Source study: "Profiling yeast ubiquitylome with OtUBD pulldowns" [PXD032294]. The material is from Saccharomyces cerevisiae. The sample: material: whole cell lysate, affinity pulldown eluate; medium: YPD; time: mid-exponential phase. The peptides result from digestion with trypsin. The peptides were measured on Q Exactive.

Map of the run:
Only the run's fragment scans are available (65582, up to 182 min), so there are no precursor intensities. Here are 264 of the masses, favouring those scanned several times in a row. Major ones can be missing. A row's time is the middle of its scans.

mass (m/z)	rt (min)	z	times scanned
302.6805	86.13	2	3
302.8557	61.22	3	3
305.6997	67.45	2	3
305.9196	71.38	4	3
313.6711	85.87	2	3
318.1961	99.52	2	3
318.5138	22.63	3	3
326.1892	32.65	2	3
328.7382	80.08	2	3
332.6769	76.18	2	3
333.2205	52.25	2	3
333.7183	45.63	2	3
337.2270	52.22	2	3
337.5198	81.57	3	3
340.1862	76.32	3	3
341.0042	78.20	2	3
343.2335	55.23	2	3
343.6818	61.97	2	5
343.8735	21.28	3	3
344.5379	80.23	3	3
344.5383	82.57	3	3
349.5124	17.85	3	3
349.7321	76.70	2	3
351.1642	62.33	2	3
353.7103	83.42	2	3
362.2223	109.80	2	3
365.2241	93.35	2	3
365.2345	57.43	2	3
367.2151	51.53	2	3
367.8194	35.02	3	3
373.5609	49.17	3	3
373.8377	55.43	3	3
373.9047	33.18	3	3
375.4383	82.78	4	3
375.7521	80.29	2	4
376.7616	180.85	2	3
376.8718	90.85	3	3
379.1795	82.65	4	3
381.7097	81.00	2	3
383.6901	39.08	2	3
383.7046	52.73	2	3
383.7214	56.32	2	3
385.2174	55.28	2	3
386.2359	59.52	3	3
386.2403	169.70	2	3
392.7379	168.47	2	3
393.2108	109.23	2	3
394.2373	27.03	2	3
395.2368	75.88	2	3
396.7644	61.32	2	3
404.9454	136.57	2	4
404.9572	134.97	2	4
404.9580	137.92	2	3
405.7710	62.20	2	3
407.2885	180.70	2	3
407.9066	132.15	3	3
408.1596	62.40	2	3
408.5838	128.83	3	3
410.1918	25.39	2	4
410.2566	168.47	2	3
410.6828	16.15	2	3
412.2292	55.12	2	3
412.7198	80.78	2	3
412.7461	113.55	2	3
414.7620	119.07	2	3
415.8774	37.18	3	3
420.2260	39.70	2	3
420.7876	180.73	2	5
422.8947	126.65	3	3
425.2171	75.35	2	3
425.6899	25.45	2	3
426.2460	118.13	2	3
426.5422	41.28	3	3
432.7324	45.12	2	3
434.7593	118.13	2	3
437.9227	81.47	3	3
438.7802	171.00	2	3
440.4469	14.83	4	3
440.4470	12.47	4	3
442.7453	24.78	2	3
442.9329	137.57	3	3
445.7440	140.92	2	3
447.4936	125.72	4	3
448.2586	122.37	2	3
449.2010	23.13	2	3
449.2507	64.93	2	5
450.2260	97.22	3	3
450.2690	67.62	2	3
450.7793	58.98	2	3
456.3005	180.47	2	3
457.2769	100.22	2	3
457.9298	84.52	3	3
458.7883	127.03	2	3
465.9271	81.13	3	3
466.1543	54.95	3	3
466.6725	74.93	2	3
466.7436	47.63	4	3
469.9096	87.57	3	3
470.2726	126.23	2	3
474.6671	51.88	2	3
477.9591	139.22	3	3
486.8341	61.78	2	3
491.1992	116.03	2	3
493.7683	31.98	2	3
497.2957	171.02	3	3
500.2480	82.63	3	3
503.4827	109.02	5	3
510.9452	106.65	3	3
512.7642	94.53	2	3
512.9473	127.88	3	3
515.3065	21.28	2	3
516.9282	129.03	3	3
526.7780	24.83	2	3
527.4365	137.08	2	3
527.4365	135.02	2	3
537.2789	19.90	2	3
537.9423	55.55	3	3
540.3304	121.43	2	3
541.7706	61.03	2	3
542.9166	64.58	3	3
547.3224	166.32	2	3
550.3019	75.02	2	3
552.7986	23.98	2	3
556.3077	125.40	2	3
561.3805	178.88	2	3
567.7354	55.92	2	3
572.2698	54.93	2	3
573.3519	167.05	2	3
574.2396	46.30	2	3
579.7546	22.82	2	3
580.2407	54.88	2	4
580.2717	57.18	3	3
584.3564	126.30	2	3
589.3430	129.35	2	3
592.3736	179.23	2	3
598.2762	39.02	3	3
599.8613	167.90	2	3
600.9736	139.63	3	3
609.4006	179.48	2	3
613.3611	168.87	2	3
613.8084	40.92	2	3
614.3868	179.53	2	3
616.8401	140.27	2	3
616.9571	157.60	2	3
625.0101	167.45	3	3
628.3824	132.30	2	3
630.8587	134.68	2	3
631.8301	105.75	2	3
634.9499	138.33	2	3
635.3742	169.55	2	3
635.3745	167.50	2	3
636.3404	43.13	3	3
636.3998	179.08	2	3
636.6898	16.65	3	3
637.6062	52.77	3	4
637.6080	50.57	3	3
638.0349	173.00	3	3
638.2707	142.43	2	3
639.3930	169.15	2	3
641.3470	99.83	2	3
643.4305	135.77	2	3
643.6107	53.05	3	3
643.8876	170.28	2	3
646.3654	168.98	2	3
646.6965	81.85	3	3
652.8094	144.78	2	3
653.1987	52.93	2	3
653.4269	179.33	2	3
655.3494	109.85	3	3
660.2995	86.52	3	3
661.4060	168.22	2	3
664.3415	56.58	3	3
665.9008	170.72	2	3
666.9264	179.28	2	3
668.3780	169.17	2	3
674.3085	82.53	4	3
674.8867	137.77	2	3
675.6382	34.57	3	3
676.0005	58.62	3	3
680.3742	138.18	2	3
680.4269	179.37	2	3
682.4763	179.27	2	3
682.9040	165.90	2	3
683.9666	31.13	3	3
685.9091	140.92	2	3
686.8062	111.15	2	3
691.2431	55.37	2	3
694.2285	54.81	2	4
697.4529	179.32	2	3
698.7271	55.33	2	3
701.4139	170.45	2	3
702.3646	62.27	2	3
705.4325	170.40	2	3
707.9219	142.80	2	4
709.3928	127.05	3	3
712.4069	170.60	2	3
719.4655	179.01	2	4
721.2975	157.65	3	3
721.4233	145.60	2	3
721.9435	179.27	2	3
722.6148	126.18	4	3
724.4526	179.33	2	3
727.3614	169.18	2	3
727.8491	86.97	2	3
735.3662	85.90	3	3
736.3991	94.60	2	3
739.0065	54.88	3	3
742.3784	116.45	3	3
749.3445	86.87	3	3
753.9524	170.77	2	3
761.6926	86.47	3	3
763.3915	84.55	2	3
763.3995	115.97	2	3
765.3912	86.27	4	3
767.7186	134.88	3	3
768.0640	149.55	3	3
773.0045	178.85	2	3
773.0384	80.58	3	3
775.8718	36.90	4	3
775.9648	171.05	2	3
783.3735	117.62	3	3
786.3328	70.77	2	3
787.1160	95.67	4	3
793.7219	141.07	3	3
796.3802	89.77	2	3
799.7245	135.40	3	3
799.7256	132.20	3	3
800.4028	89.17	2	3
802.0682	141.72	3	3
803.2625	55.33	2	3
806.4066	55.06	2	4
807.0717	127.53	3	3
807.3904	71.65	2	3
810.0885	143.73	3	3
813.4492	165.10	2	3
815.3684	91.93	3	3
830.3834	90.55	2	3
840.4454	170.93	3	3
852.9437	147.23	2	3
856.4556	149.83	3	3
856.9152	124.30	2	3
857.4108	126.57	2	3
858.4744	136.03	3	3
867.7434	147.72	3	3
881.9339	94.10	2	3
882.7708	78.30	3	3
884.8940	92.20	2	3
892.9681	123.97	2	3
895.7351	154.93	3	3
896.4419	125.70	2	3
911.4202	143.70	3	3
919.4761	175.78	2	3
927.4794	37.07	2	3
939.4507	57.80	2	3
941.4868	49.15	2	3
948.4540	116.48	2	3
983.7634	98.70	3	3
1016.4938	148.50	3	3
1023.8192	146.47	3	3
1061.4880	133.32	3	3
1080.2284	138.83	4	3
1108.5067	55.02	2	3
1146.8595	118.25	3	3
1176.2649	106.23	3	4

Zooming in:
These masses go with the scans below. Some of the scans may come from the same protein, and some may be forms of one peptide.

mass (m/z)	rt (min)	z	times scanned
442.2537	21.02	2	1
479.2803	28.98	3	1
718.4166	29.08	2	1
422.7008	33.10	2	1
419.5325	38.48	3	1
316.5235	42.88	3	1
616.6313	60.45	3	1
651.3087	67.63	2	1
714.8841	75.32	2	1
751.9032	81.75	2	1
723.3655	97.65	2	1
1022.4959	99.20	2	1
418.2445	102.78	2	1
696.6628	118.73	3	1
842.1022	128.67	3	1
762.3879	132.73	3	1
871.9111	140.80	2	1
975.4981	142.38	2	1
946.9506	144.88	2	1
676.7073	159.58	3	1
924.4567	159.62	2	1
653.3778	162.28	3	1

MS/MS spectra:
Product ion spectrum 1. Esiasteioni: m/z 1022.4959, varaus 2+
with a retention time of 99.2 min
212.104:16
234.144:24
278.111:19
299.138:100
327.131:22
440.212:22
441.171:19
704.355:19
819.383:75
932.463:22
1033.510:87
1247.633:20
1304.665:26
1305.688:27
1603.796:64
Top hit: YYNPTTGTITIDNQDISK, probability 0.99
From: ATP-dependent permease MDL2, mitochondrial (MDL2, P33311)
Interpreted peaks: 234.144 -> y2+, 278.111 -> int YN, 299.138 -> a2+, 327.131 -> b2+, 441.171 -> b3+, 704.355 -> y6+, 819.383 -> y7+, 932.463 -> y8+, 1033.510 -> y9+, 1247.633 -> y11+, 1304.665 -> y12+, 1603.796 -> y15+

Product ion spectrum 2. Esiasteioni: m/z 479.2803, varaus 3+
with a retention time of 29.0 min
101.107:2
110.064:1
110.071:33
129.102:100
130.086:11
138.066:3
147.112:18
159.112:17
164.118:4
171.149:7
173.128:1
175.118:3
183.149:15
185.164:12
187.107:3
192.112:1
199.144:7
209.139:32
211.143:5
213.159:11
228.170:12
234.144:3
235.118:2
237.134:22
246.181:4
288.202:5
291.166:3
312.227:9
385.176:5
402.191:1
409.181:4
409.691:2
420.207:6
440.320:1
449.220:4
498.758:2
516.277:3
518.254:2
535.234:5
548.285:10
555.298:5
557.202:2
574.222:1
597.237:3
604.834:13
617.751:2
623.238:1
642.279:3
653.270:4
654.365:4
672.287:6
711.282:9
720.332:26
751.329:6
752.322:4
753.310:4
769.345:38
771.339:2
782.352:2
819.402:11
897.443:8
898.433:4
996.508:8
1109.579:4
Top hit: KVVIVKPHDEGSK, probability 0.99
From: Large ribosomal subunit protein eL27A (RPL27A, P0C2H6) (or a close relative)
Interpreted peaks: 101.107 -> a1+, 110.071 -> immonium H, 129.102 -> y1-H2O+, 130.086 -> y1-NH3+, 147.112 -> y1+, 211.143 -> b2-NH3+, 228.170 -> b2+, 234.144 -> y2+, 291.166 -> y3+, 312.227 -> int VVI, 385.176 -> y7++, 420.207 -> y4+, 440.320 -> b4+, 449.220 -> y8++, 498.758 -> y9++, 535.234 -> y5+, 555.298 -> y10++, 604.834 -> y11++, 623.238 -> int PHDEGS, 654.365 -> y12++, 672.287 -> y6+, 751.329 -> y7-H2O+, 752.322 -> y7-NH3+, 769.345 -> y7+, 897.443 -> y8+, 996.508 -> y9+

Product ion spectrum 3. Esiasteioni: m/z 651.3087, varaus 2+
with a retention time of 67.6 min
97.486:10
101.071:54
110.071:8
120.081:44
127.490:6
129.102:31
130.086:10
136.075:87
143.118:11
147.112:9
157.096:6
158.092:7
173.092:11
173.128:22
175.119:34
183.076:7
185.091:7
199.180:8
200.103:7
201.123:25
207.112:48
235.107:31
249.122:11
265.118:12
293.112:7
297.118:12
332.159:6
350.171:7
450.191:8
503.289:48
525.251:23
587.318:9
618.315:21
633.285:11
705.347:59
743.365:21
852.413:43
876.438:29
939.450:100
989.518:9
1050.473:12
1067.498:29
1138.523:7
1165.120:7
Top hit: YAQSFSDSLQR, probability 0.99
From: Cytokinesis protein 3 (CYK3, Q07533)
Interpreted peaks: 101.071 -> immonium Q, 120.081 -> immonium F, 136.075 -> immonium Y, 158.092 -> y1-NH3+, 173.128 -> int SL-CO, 175.119 -> y1+, 200.103 -> int AQ, 201.123 -> int SL, 207.112 -> a2+, 235.107 -> b2+, 450.191 -> b4+, 503.289 -> y4+, 525.251 -> y9-H2O++, 618.315 -> y5+, 705.347 -> y6+, 852.413 -> y7+, 939.450 -> y8+, 1050.473 -> y9-NH3+, 1067.498 -> y9+, 1138.523 -> y10+

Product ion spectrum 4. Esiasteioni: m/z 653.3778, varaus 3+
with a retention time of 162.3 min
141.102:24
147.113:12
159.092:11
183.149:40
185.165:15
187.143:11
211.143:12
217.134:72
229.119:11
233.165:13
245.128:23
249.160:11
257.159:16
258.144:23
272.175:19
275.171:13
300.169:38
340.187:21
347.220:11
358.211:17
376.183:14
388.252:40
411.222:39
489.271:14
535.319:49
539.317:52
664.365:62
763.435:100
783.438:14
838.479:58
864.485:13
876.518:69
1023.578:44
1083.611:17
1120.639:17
Top hit: LWKPIEAPFLVEFLQK, probability 0.99
From: KH domain-containing protein YLL032C (YLL032C, Q07834)
Interpreted peaks: 147.113 -> y1+, 159.092 -> immonium W, 183.149 -> int PI-CO, 211.143 -> int PI, 217.134 -> int PF-CO, 229.119 -> int VE, 245.128 -> int PF, 257.159 -> y2-H2O+, 258.144 -> y2-NH3+, 272.175 -> a2+, 275.171 -> y2+, 300.169 -> b2+, 340.187 -> int PIE, 358.211 -> int PFL, 388.252 -> y3+, 411.222 -> int PIEA, 489.271 -> int FLVE, 535.319 -> y4+, 664.365 -> y5+, 763.435 -> y6+, 838.479 -> b7+, 876.518 -> y7+, 1023.578 -> y8+, 1120.639 -> y9+

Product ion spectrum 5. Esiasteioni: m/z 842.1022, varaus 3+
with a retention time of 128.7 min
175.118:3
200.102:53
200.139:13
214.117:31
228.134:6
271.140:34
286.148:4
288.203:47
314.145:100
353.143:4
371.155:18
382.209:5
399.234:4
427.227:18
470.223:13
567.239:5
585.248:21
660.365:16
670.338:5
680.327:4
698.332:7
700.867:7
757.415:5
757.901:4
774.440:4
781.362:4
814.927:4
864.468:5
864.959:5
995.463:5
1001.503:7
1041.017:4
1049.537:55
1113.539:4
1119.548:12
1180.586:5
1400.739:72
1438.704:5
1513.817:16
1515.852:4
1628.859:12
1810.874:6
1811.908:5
Top hit: no peptide assigned

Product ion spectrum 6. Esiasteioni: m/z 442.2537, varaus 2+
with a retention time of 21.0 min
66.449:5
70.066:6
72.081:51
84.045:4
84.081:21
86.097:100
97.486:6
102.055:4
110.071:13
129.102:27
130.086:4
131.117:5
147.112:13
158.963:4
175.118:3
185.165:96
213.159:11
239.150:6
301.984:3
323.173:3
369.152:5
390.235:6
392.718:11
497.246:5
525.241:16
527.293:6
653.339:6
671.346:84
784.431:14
Top hit: VIGSHSGVK, probability 0.99
From: S-adenosyl-L-methionine-dependent tRNA 4-demethylwyosine synthase (TYW1, Q08960)
Interpreted peaks: 72.081 -> immonium V, 84.081 -> immonium K-NH3, 86.097 -> immonium L/I, 110.071 -> immonium H, 129.102 -> y1-H2O+, 130.086 -> y1-NH3+, 147.112 -> y1+, 185.165 -> a2+, 213.159 -> b2+, 369.152 -> int GSHS, 390.235 -> y4+, 392.718 -> y8++, 527.293 -> y5+, 653.339 -> y7-H2O+, 671.346 -> y7+, 784.431 -> y8+

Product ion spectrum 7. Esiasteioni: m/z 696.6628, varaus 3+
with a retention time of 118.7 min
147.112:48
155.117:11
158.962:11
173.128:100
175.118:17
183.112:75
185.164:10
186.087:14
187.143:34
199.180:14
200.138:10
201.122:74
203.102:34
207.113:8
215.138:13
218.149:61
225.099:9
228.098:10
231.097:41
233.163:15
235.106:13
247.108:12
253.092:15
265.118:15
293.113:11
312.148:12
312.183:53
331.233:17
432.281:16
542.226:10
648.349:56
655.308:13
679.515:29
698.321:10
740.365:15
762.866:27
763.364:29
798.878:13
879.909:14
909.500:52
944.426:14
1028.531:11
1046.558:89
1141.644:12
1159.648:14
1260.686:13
Top hit: VTEYAC[Methylthio]DTIHSNYLTIAK, probability 0.99
From: Ubiquitin carboxyl-terminal hydrolase 14 (UBP14, P38237)
Interpreted peaks: 147.112 -> y1+, 173.128 -> a2+, 183.112 -> b2-H2O+, 187.143 -> int TI-CO, 200.138 -> y2-H2O+, 201.122 -> b2+, 203.102 -> int TE-CO, 207.113 -> int YA-CO, 215.138 -> int TI, 218.149 -> y2+, 225.099 -> int HS, 231.097 -> int TE, 235.106 -> int YA, 265.118 -> int EY-CO, 293.113 -> int EY, 331.233 -> y3+, 432.281 -> y4+, 762.866 -> y13++, 763.364 -> y13++ isotope, 879.909 -> y15++, 909.500 -> y8+, 944.426 -> y16++, 1046.558 -> y9+, 1159.648 -> y10+, 1260.686 -> y11+

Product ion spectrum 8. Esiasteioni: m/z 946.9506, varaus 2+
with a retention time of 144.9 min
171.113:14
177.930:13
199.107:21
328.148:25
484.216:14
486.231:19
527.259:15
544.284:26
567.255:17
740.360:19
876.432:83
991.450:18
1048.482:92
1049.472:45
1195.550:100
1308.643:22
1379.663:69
Top hit: TPEWALFGN[Deamidated]GGFAPGNTR, probability 0.99
From: S-adenosyl-L-methionine-dependent tRNA 4-demethylwyosine synthase (TYW1, Q08960)
Interpreted peaks: 171.113 -> a2+, 199.107 -> b2+, 328.148 -> b3+, 484.216 -> int PEWA, 527.259 -> y5-NH3+, 544.284 -> y5+, 567.255 -> b5-H2O+, 876.432 -> y9+, 991.450 -> y10+, 1048.482 -> y11+, 1195.550 -> y12+, 1308.643 -> y13+, 1379.663 -> y14+

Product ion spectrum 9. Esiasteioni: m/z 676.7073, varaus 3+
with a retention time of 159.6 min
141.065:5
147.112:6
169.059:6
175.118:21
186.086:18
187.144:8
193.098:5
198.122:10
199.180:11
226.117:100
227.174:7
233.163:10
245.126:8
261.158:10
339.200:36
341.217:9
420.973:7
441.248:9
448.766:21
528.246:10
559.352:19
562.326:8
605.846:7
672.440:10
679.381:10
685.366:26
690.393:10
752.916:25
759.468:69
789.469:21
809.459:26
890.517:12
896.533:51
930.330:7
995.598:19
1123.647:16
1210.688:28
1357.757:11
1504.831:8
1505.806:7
Top hit: ANPQIFFSGAVHSLSLLAR, probability 0.99
From: KH domain-containing protein YLL032C (YLL032C, Q07834)
Interpreted peaks: 169.059 -> b2-NH3+, 175.118 -> y1+, 186.086 -> b2+, 198.122 -> int PQ-CO, 199.180 -> int LL-CO, 226.117 -> int PQ, 227.174 -> int LL, 233.163 -> int IF-CO, 261.158 -> int IF, 339.200 -> int PQI, 448.766 -> y8++, 559.352 -> y5+, 562.326 -> y11++, 605.846 -> y12++, 672.440 -> y6+, 679.381 -> y13++, 752.916 -> y14++, 759.468 -> y7+, 809.459 -> y15++, 896.533 -> y8+, 995.598 -> y9+, 1123.647 -> y11+, 1210.688 -> y12+, 1357.757 -> y13+, 1504.831 -> y14+

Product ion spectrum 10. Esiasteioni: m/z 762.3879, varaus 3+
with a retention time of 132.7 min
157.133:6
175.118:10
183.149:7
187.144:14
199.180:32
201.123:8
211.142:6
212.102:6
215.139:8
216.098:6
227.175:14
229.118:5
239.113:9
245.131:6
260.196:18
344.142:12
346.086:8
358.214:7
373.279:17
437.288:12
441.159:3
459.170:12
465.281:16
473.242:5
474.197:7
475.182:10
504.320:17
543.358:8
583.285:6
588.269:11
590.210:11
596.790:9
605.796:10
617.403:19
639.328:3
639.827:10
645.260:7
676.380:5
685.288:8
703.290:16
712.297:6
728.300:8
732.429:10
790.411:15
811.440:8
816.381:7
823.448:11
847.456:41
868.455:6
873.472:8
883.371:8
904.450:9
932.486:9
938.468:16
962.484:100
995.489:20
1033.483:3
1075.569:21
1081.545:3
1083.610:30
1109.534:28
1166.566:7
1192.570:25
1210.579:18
Top hit: no peptide assigned

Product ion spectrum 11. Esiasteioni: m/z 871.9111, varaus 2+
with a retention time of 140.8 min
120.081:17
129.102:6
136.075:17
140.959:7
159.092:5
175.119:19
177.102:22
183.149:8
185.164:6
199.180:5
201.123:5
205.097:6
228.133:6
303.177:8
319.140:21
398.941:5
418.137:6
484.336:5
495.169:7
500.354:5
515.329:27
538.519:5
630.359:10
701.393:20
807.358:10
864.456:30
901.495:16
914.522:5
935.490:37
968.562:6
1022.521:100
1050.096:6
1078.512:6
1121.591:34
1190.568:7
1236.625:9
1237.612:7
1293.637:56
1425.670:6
Top hit: GFNMGDVSAYADLVQR, probability 0.99
From: S-adenosyl-L-methionine-dependent tRNA 4-demethylwyosine synthase (TYW1, Q08960)
Interpreted peaks: 120.081 -> immonium F, 136.075 -> immonium Y, 175.119 -> y1+, 177.102 -> a2+, 205.097 -> b2+, 228.133 -> int VQ, 303.177 -> y2+, 319.140 -> b3+, 418.137 -> int NMGD, 515.329 -> y4+, 630.359 -> y5+, 701.393 -> y6+, 864.456 -> y7+, 935.490 -> y8+, 1022.521 -> y9+, 1121.591 -> y10+, 1236.625 -> y11+, 1293.637 -> y12+

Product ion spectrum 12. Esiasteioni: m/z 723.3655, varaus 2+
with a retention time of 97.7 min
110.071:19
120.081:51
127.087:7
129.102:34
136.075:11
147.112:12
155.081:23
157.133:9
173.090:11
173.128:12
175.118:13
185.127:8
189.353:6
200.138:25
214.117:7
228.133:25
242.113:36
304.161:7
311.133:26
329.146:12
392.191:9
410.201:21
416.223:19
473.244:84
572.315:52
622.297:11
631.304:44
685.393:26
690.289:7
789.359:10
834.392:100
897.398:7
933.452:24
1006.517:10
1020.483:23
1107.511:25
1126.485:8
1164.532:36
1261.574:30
Top hit: IAPGSSVC[Methylthio]IVGPSGR, probability 0.99
From: ATP-dependent permease MDL2, mitochondrial (MDL2, P33311)
Interpreted peaks: 127.087 -> int PG-CO, 155.081 -> int PG, 157.133 -> a2+, 175.118 -> y1+, 185.127 -> b2+, 242.113 -> int PGS, 329.146 -> int PGSS, 416.223 -> y4+, 473.244 -> y5+, 572.315 -> y6+, 622.297 -> y13-H2O++, 631.304 -> y13++, 685.393 -> y7+, 834.392 -> y8+, 933.452 -> y9+, 1020.483 -> y10+, 1107.511 -> y11+, 1164.532 -> y12+, 1261.574 -> y13+

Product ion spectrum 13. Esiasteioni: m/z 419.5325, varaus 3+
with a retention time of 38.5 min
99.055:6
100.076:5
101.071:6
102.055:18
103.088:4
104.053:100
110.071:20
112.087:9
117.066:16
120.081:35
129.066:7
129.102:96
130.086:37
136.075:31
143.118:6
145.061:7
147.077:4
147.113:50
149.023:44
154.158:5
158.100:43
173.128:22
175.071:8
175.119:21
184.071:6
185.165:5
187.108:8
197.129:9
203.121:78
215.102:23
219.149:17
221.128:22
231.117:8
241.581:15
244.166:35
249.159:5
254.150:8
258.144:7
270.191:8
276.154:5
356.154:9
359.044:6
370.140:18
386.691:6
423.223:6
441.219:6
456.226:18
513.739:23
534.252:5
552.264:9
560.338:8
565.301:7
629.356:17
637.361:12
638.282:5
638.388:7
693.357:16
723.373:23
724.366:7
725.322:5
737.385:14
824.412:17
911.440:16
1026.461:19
Top hit: MVDSSGKEFEK, probability 0.99
From: Ubiquitin carboxyl-terminal hydrolase 14 (UBP14, P38237)
Interpreted peaks: 102.055 -> immonium E, 104.053 -> immonium M, 120.081 -> immonium F, 129.102 -> y1-H2O+, 130.086 -> y1-NH3+, 147.113 -> y1+, 203.121 -> a2+, 231.117 -> b2+, 258.144 -> y2-H2O+, 276.154 -> y2+, 423.223 -> y3+, 456.226 -> y8++, 513.739 -> y9++, 534.252 -> y4-H2O+, 552.264 -> y4+, 737.385 -> y6+, 824.412 -> y7+, 911.440 -> y8+, 1026.461 -> y9+

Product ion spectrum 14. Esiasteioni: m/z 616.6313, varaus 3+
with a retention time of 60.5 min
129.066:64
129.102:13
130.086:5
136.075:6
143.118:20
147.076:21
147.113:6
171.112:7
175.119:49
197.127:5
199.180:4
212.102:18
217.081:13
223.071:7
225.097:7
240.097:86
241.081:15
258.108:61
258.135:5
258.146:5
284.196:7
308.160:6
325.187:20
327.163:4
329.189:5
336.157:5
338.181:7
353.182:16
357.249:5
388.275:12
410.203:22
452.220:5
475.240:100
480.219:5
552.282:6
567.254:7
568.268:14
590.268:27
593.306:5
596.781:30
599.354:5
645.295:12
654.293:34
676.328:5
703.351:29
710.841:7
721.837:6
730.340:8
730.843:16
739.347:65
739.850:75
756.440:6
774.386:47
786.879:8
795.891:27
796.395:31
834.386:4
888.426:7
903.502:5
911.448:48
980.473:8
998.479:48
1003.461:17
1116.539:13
Top hit: EQIGIDGHSHALDHYR, probability 0.99
From: Ubiquitin carboxyl-terminal hydrolase 14 (UBP14, P38237)
Interpreted peaks: 136.075 -> immonium Y, 143.118 -> int IG-CO, 171.112 -> int IG, 175.119 -> y1+, 225.097 -> int HS, 240.097 -> b2-H2O+, 241.081 -> b2-NH3+, 258.108 -> b2+, 284.196 -> int IGI, 338.181 -> y2+, 353.182 -> b3-H2O+, 410.203 -> b4-H2O+, 475.240 -> y3+, 568.268 -> y9++, 590.268 -> y4+, 596.781 -> y10++, 645.295 -> y11-H2O++, 654.293 -> y11++, 703.351 -> y5+, 710.841 -> y12++, 730.340 -> y13-H2O++, 730.843 -> y13-NH3++, 739.347 -> y13++, 739.850 -> y13++ isotope, 774.386 -> y6+, 786.879 -> y14-H2O++, 795.891 -> y14++, 796.395 -> y14++ isotope, 911.448 -> y7+, 980.473 -> y8-H2O+, 998.479 -> y8+

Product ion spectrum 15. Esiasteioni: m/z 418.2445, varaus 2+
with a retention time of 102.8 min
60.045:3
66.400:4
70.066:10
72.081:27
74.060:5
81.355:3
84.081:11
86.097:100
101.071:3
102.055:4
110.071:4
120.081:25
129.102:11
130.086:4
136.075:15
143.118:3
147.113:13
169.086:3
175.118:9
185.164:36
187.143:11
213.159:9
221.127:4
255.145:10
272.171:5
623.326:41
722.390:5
Top hit: IVGFFPR, probability 0.65
From: Vacuolar basic amino acid transporter VSB1 (VSB1, P53273), if the peptide is right
Interpreted peaks: 70.066 -> immonium P, 72.081 -> immonium V, 86.097 -> immonium L/I, 120.081 -> immonium F, 175.118 -> y1+, 185.164 -> a2+, 213.159 -> b2+, 255.145 -> y2-NH3+, 272.171 -> y2+, 623.326 -> y5+, 722.390 -> y6+

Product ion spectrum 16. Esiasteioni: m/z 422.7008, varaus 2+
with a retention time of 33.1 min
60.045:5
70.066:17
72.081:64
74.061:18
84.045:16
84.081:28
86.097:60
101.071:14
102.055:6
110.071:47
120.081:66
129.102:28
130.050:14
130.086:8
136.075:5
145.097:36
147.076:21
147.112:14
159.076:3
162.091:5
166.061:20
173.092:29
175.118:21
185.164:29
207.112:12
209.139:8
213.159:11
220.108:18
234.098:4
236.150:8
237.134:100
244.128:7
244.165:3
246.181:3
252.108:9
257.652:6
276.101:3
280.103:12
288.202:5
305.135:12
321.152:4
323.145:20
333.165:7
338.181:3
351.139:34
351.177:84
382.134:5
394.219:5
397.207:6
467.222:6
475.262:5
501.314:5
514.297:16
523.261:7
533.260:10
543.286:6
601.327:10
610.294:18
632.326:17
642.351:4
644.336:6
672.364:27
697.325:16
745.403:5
Top hit: FSSGQYR, probability 0.90
From: KH domain-containing protein YLL032C (YLL032C, Q07834)
Interpreted peaks: 60.045 -> immonium S, 84.045 -> immonium Q-NH3, 101.071 -> immonium Q, 120.081 -> immonium F, 136.075 -> immonium Y, 175.118 -> y1+, 207.112 -> a2+, 321.152 -> y2-NH3+, 338.181 -> y2+, 523.261 -> y4+, 610.294 -> y5+, 697.325 -> y6+
Probably co-isolated: TAASPIER/2 at m/z 422.73, with 173.092 -> b2+, 244.128 -> b3+, 514.297 -> y4+, 601.327 -> y5+, 672.364 -> y6+

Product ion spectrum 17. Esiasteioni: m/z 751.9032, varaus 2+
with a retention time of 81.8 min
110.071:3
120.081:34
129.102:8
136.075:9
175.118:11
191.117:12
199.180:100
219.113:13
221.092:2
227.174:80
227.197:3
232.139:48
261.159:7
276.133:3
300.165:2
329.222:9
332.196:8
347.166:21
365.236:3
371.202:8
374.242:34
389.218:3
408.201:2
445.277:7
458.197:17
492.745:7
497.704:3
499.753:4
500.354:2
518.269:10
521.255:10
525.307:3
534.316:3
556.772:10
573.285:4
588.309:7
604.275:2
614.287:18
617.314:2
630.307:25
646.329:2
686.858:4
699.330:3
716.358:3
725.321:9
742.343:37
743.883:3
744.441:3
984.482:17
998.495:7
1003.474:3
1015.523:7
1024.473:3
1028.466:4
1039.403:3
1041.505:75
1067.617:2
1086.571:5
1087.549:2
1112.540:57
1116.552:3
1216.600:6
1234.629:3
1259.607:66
Top hit: unknown

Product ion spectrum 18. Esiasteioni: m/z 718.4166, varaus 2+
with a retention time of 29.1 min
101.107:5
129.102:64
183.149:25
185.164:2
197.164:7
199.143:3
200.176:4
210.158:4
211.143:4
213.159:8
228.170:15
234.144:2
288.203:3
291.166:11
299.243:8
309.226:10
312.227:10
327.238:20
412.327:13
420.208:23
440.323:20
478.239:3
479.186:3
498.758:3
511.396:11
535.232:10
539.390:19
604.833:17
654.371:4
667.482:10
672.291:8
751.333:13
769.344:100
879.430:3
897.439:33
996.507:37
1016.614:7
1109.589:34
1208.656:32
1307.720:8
The same neutral mass as scan 2, at another charge and at about the same time. The peaks in common include that scan's y5+, y6+, y7+, y8+, y9+, y9++, y11++ and y12++.
Top hit: KVVIVKPHDEGSK, probability 0.99
From: Large ribosomal subunit protein eL27A (RPL27A, P0C2H6) (or a close relative)
Interpreted peaks: 101.107 -> a1+, 129.102 -> y1-H2O+, 185.164 -> int VI-CO, 199.143 -> int VV, 200.176 -> a2+, 210.158 -> b2-H2O+, 211.143 -> b2-NH3+, 213.159 -> int VI, 228.170 -> b2+, 234.144 -> y2+, 291.166 -> y3+, 299.243 -> a3+, 309.226 -> b3-H2O+, 312.227 -> int VVI, 327.238 -> b3+, 412.327 -> a4+, 420.208 -> y4+, 440.323 -> b4+, 478.239 -> int KPHD, 479.186 -> int PHDE, 498.758 -> y9++, 511.396 -> a5+, 535.232 -> y5+, 539.390 -> b5+, 604.833 -> y11++, 654.371 -> y12++, 667.482 -> b6+, 672.291 -> y6+, 751.333 -> y7-H2O+, 769.344 -> y7+, 879.430 -> y8-H2O+, 897.439 -> y8+, 996.507 -> y9+, 1016.614 -> b9+, 1109.589 -> y10+, 1208.656 -> y11+, 1307.720 -> y12+

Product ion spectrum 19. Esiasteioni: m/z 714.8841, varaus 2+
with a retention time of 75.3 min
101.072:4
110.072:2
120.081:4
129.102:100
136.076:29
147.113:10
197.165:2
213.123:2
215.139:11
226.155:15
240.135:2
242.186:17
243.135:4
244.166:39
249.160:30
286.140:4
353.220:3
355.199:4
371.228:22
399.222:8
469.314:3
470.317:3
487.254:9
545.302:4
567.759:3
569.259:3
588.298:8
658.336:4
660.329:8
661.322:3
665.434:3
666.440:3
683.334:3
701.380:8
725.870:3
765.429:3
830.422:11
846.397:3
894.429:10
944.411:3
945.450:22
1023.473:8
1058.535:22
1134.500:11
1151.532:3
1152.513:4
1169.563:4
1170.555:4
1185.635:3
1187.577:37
Top hit: LKELDELTNEPK, probability 0.99
From: S-adenosyl-L-methionine-dependent tRNA 4-demethylwyosine synthase (TYW1, Q08960)
Interpreted peaks: 129.102 -> y1-H2O+, 147.113 -> y1+, 215.139 -> int LT, 226.155 -> y2-H2O+, 242.186 -> b2+, 243.135 -> int EL, 244.166 -> y2+, 353.220 -> b3-H2O+, 355.199 -> y3-H2O+, 371.228 -> b3+, 487.254 -> y4+, 588.298 -> y5+, 658.336 -> y11++, 701.380 -> y6+, 830.422 -> y7+, 945.450 -> y8+, 1058.535 -> y9+, 1169.563 -> y10-H2O+, 1170.555 -> y10-NH3+, 1187.577 -> y10+

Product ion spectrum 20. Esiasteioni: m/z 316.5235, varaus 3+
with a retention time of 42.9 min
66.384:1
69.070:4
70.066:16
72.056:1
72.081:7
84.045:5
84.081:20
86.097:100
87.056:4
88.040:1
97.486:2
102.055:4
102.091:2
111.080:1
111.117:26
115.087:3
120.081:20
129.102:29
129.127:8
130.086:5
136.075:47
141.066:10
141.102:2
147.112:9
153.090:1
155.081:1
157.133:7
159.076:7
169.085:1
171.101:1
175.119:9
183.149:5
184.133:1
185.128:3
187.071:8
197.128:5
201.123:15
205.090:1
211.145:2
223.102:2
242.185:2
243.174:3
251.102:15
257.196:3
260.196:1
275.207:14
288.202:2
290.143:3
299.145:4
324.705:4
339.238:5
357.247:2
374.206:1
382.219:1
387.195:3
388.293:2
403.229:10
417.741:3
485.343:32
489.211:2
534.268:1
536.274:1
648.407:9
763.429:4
Top hit: LADYPIKK, probability 0.99
From: Ribosomal lysine N-methyltransferase 4 (RKM4, Q12504)
Interpreted peaks: 70.066 -> immonium P, 84.081 -> immonium K-NH3, 86.097 -> immonium L/I, 88.040 -> immonium D, 129.102 -> y1-H2O+, 130.086 -> y1-NH3+, 136.075 -> immonium Y, 147.112 -> y1+, 157.133 -> a2+, 159.076 -> int AD-CO, 183.149 -> int PI-CO, 185.128 -> b2+, 187.071 -> int AD, 211.145 -> int PI, 242.185 -> int IK, 243.174 -> y4++, 257.196 -> y2-H2O+, 275.207 -> y2+, 324.705 -> y5++, 339.238 -> int PIK, 374.206 -> int YPI, 382.219 -> y6++, 388.293 -> y3+, 417.741 -> y7++, 485.343 -> y4+, 648.407 -> y5+, 763.429 -> y6+

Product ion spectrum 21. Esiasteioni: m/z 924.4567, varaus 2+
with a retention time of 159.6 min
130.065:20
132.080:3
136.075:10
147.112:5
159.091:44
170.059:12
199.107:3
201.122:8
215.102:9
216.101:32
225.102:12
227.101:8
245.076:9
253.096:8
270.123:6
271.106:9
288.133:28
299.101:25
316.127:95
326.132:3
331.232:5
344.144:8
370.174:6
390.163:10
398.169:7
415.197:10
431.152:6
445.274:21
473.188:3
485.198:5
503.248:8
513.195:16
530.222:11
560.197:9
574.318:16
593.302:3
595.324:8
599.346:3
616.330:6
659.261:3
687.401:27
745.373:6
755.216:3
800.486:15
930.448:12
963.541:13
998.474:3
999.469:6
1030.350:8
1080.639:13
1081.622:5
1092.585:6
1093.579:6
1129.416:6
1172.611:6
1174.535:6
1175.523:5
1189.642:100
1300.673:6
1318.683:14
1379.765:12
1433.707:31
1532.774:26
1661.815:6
Top hit: WEVDEPEYILENALK, probability 0.99
From: S-adenosyl-L-methionine-dependent tRNA 4-demethylwyosine synthase (TYW1, Q08960)
Interpreted peaks: 136.075 -> immonium Y, 147.112 -> y1+, 159.091 -> immonium W, 199.107 -> int EP-CO, 215.102 -> int VD, 227.101 -> int EP, 245.076 -> int DE, 288.133 -> a2+, 316.127 -> b2+, 326.132 -> int EVD-H2O, 331.232 -> y3+, 344.144 -> int EVD, 390.163 -> int PEY, 415.197 -> b3+, 445.274 -> y4+, 473.188 -> int EVDE, 503.248 -> int PEYI, 530.222 -> b4+, 574.318 -> y5+, 595.324 -> y10++, 616.330 -> int PEYIL, 659.261 -> b5+, 687.401 -> y6+, 745.373 -> int PEYILE, 800.486 -> y7+, 963.541 -> y8+, 1092.585 -> y9+, 1093.579 -> y9+ isotope, 1172.611 -> y10-NH3+, 1189.642 -> y10+, 1300.673 -> y11-H2O+, 1318.683 -> y11+, 1433.707 -> y12+, 1532.774 -> y13+, 1661.815 -> y14+

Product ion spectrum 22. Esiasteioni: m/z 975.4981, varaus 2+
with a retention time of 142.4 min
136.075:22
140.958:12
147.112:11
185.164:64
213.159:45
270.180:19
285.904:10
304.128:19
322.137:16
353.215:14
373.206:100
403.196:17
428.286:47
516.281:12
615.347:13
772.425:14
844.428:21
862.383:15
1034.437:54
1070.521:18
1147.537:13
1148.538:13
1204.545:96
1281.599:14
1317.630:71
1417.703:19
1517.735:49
Top hit: LVGYTVLGLGDSESWPEK, probability 0.99
From: S-adenosyl-L-methionine-dependent tRNA 4-demethylwyosine synthase (TYW1, Q08960)
Interpreted peaks: 136.075 -> immonium Y, 147.112 -> y1+, 185.164 -> a2+, 213.159 -> b2+, 270.180 -> b3+, 304.128 -> int GYT-H2O, 322.137 -> int GYT, 373.206 -> y3+, 516.281 -> b5-H2O+, 615.347 -> b6-H2O+, 862.383 -> y7+, 1034.437 -> y9+, 1147.537 -> y10+, 1148.538 -> y10+ isotope, 1204.545 -> y11+, 1317.630 -> y12+, 1517.735 -> y14+

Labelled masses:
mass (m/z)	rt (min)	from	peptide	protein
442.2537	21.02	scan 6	VIGSHSGVK	TYW1
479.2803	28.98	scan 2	KVVIVKPHDEGSK	RPL27A (or a close relative)
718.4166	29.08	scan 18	KVVIVKPHDEGSK	RPL27A (or a close relative)
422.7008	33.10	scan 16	FSSGQYR	YLL032C
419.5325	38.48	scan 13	MVDSSGKEFEK	UBP14
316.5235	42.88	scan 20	LADYPIKK	RKM4
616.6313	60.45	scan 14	EQIGIDGHSHALDHYR	UBP14
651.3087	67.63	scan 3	YAQSFSDSLQR	CYK3
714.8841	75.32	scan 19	LKELDELTNEPK	TYW1
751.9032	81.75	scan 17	not assigned	-
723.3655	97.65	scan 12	IAPGSSVC[Methylthio]IVGPSGR	MDL2
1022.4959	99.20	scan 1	YYNPTTGTITIDNQDISK	MDL2
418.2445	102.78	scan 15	IVGFFPR (uncertain)	VSB1, if the peptide is right
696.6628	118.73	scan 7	VTEYAC[Methylthio]DTIHSNYLTIAK	UBP14
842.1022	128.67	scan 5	not assigned	-
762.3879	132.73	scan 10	not assigned	-
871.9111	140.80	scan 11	GFNMGDVSAYADLVQR	TYW1
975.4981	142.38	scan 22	LVGYTVLGLGDSESWPEK	TYW1
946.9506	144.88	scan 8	TPEWALFGN[Deamidated]GGFAPGNTR	TYW1
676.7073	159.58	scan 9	ANPQIFFSGAVHSLSLLAR	YLL032C
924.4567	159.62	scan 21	WEVDEPEYILENALK	TYW1
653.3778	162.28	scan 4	LWKPIEAPFLVEFLQK	YLL032C

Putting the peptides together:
- Scans 1 and 12: 2 peptides of ATP-dependent permease MDL2, mitochondrial (MDL2, P33311). These scans cover residues 471-485 and 497-514 of its 773 residues.
- Scans 4, 9 and 16: 3 peptides of KH domain-containing protein YLL032C (YLL032C, Q07834). These scans cover residues 27-42, 233-251 and 574-580 of its 825 residues.
- Scans 6, 8, 11, 19, 21 and 22: 6 peptides of S-adenosyl-L-methionine-dependent tRNA 4-demethylwyosine synthase (TYW1, Q08960). These scans cover residues 227-238, 299-316, 434-442, 500-514, 644-659 and 765-782 of its 810 residues.
- Scans 7, 13 and 14: 3 peptides of Ubiquitin carboxyl-terminal hydrolase 14 (UBP14, P38237). These scans cover residues 63-80, 215-230 and 304-314 of its 781 residues.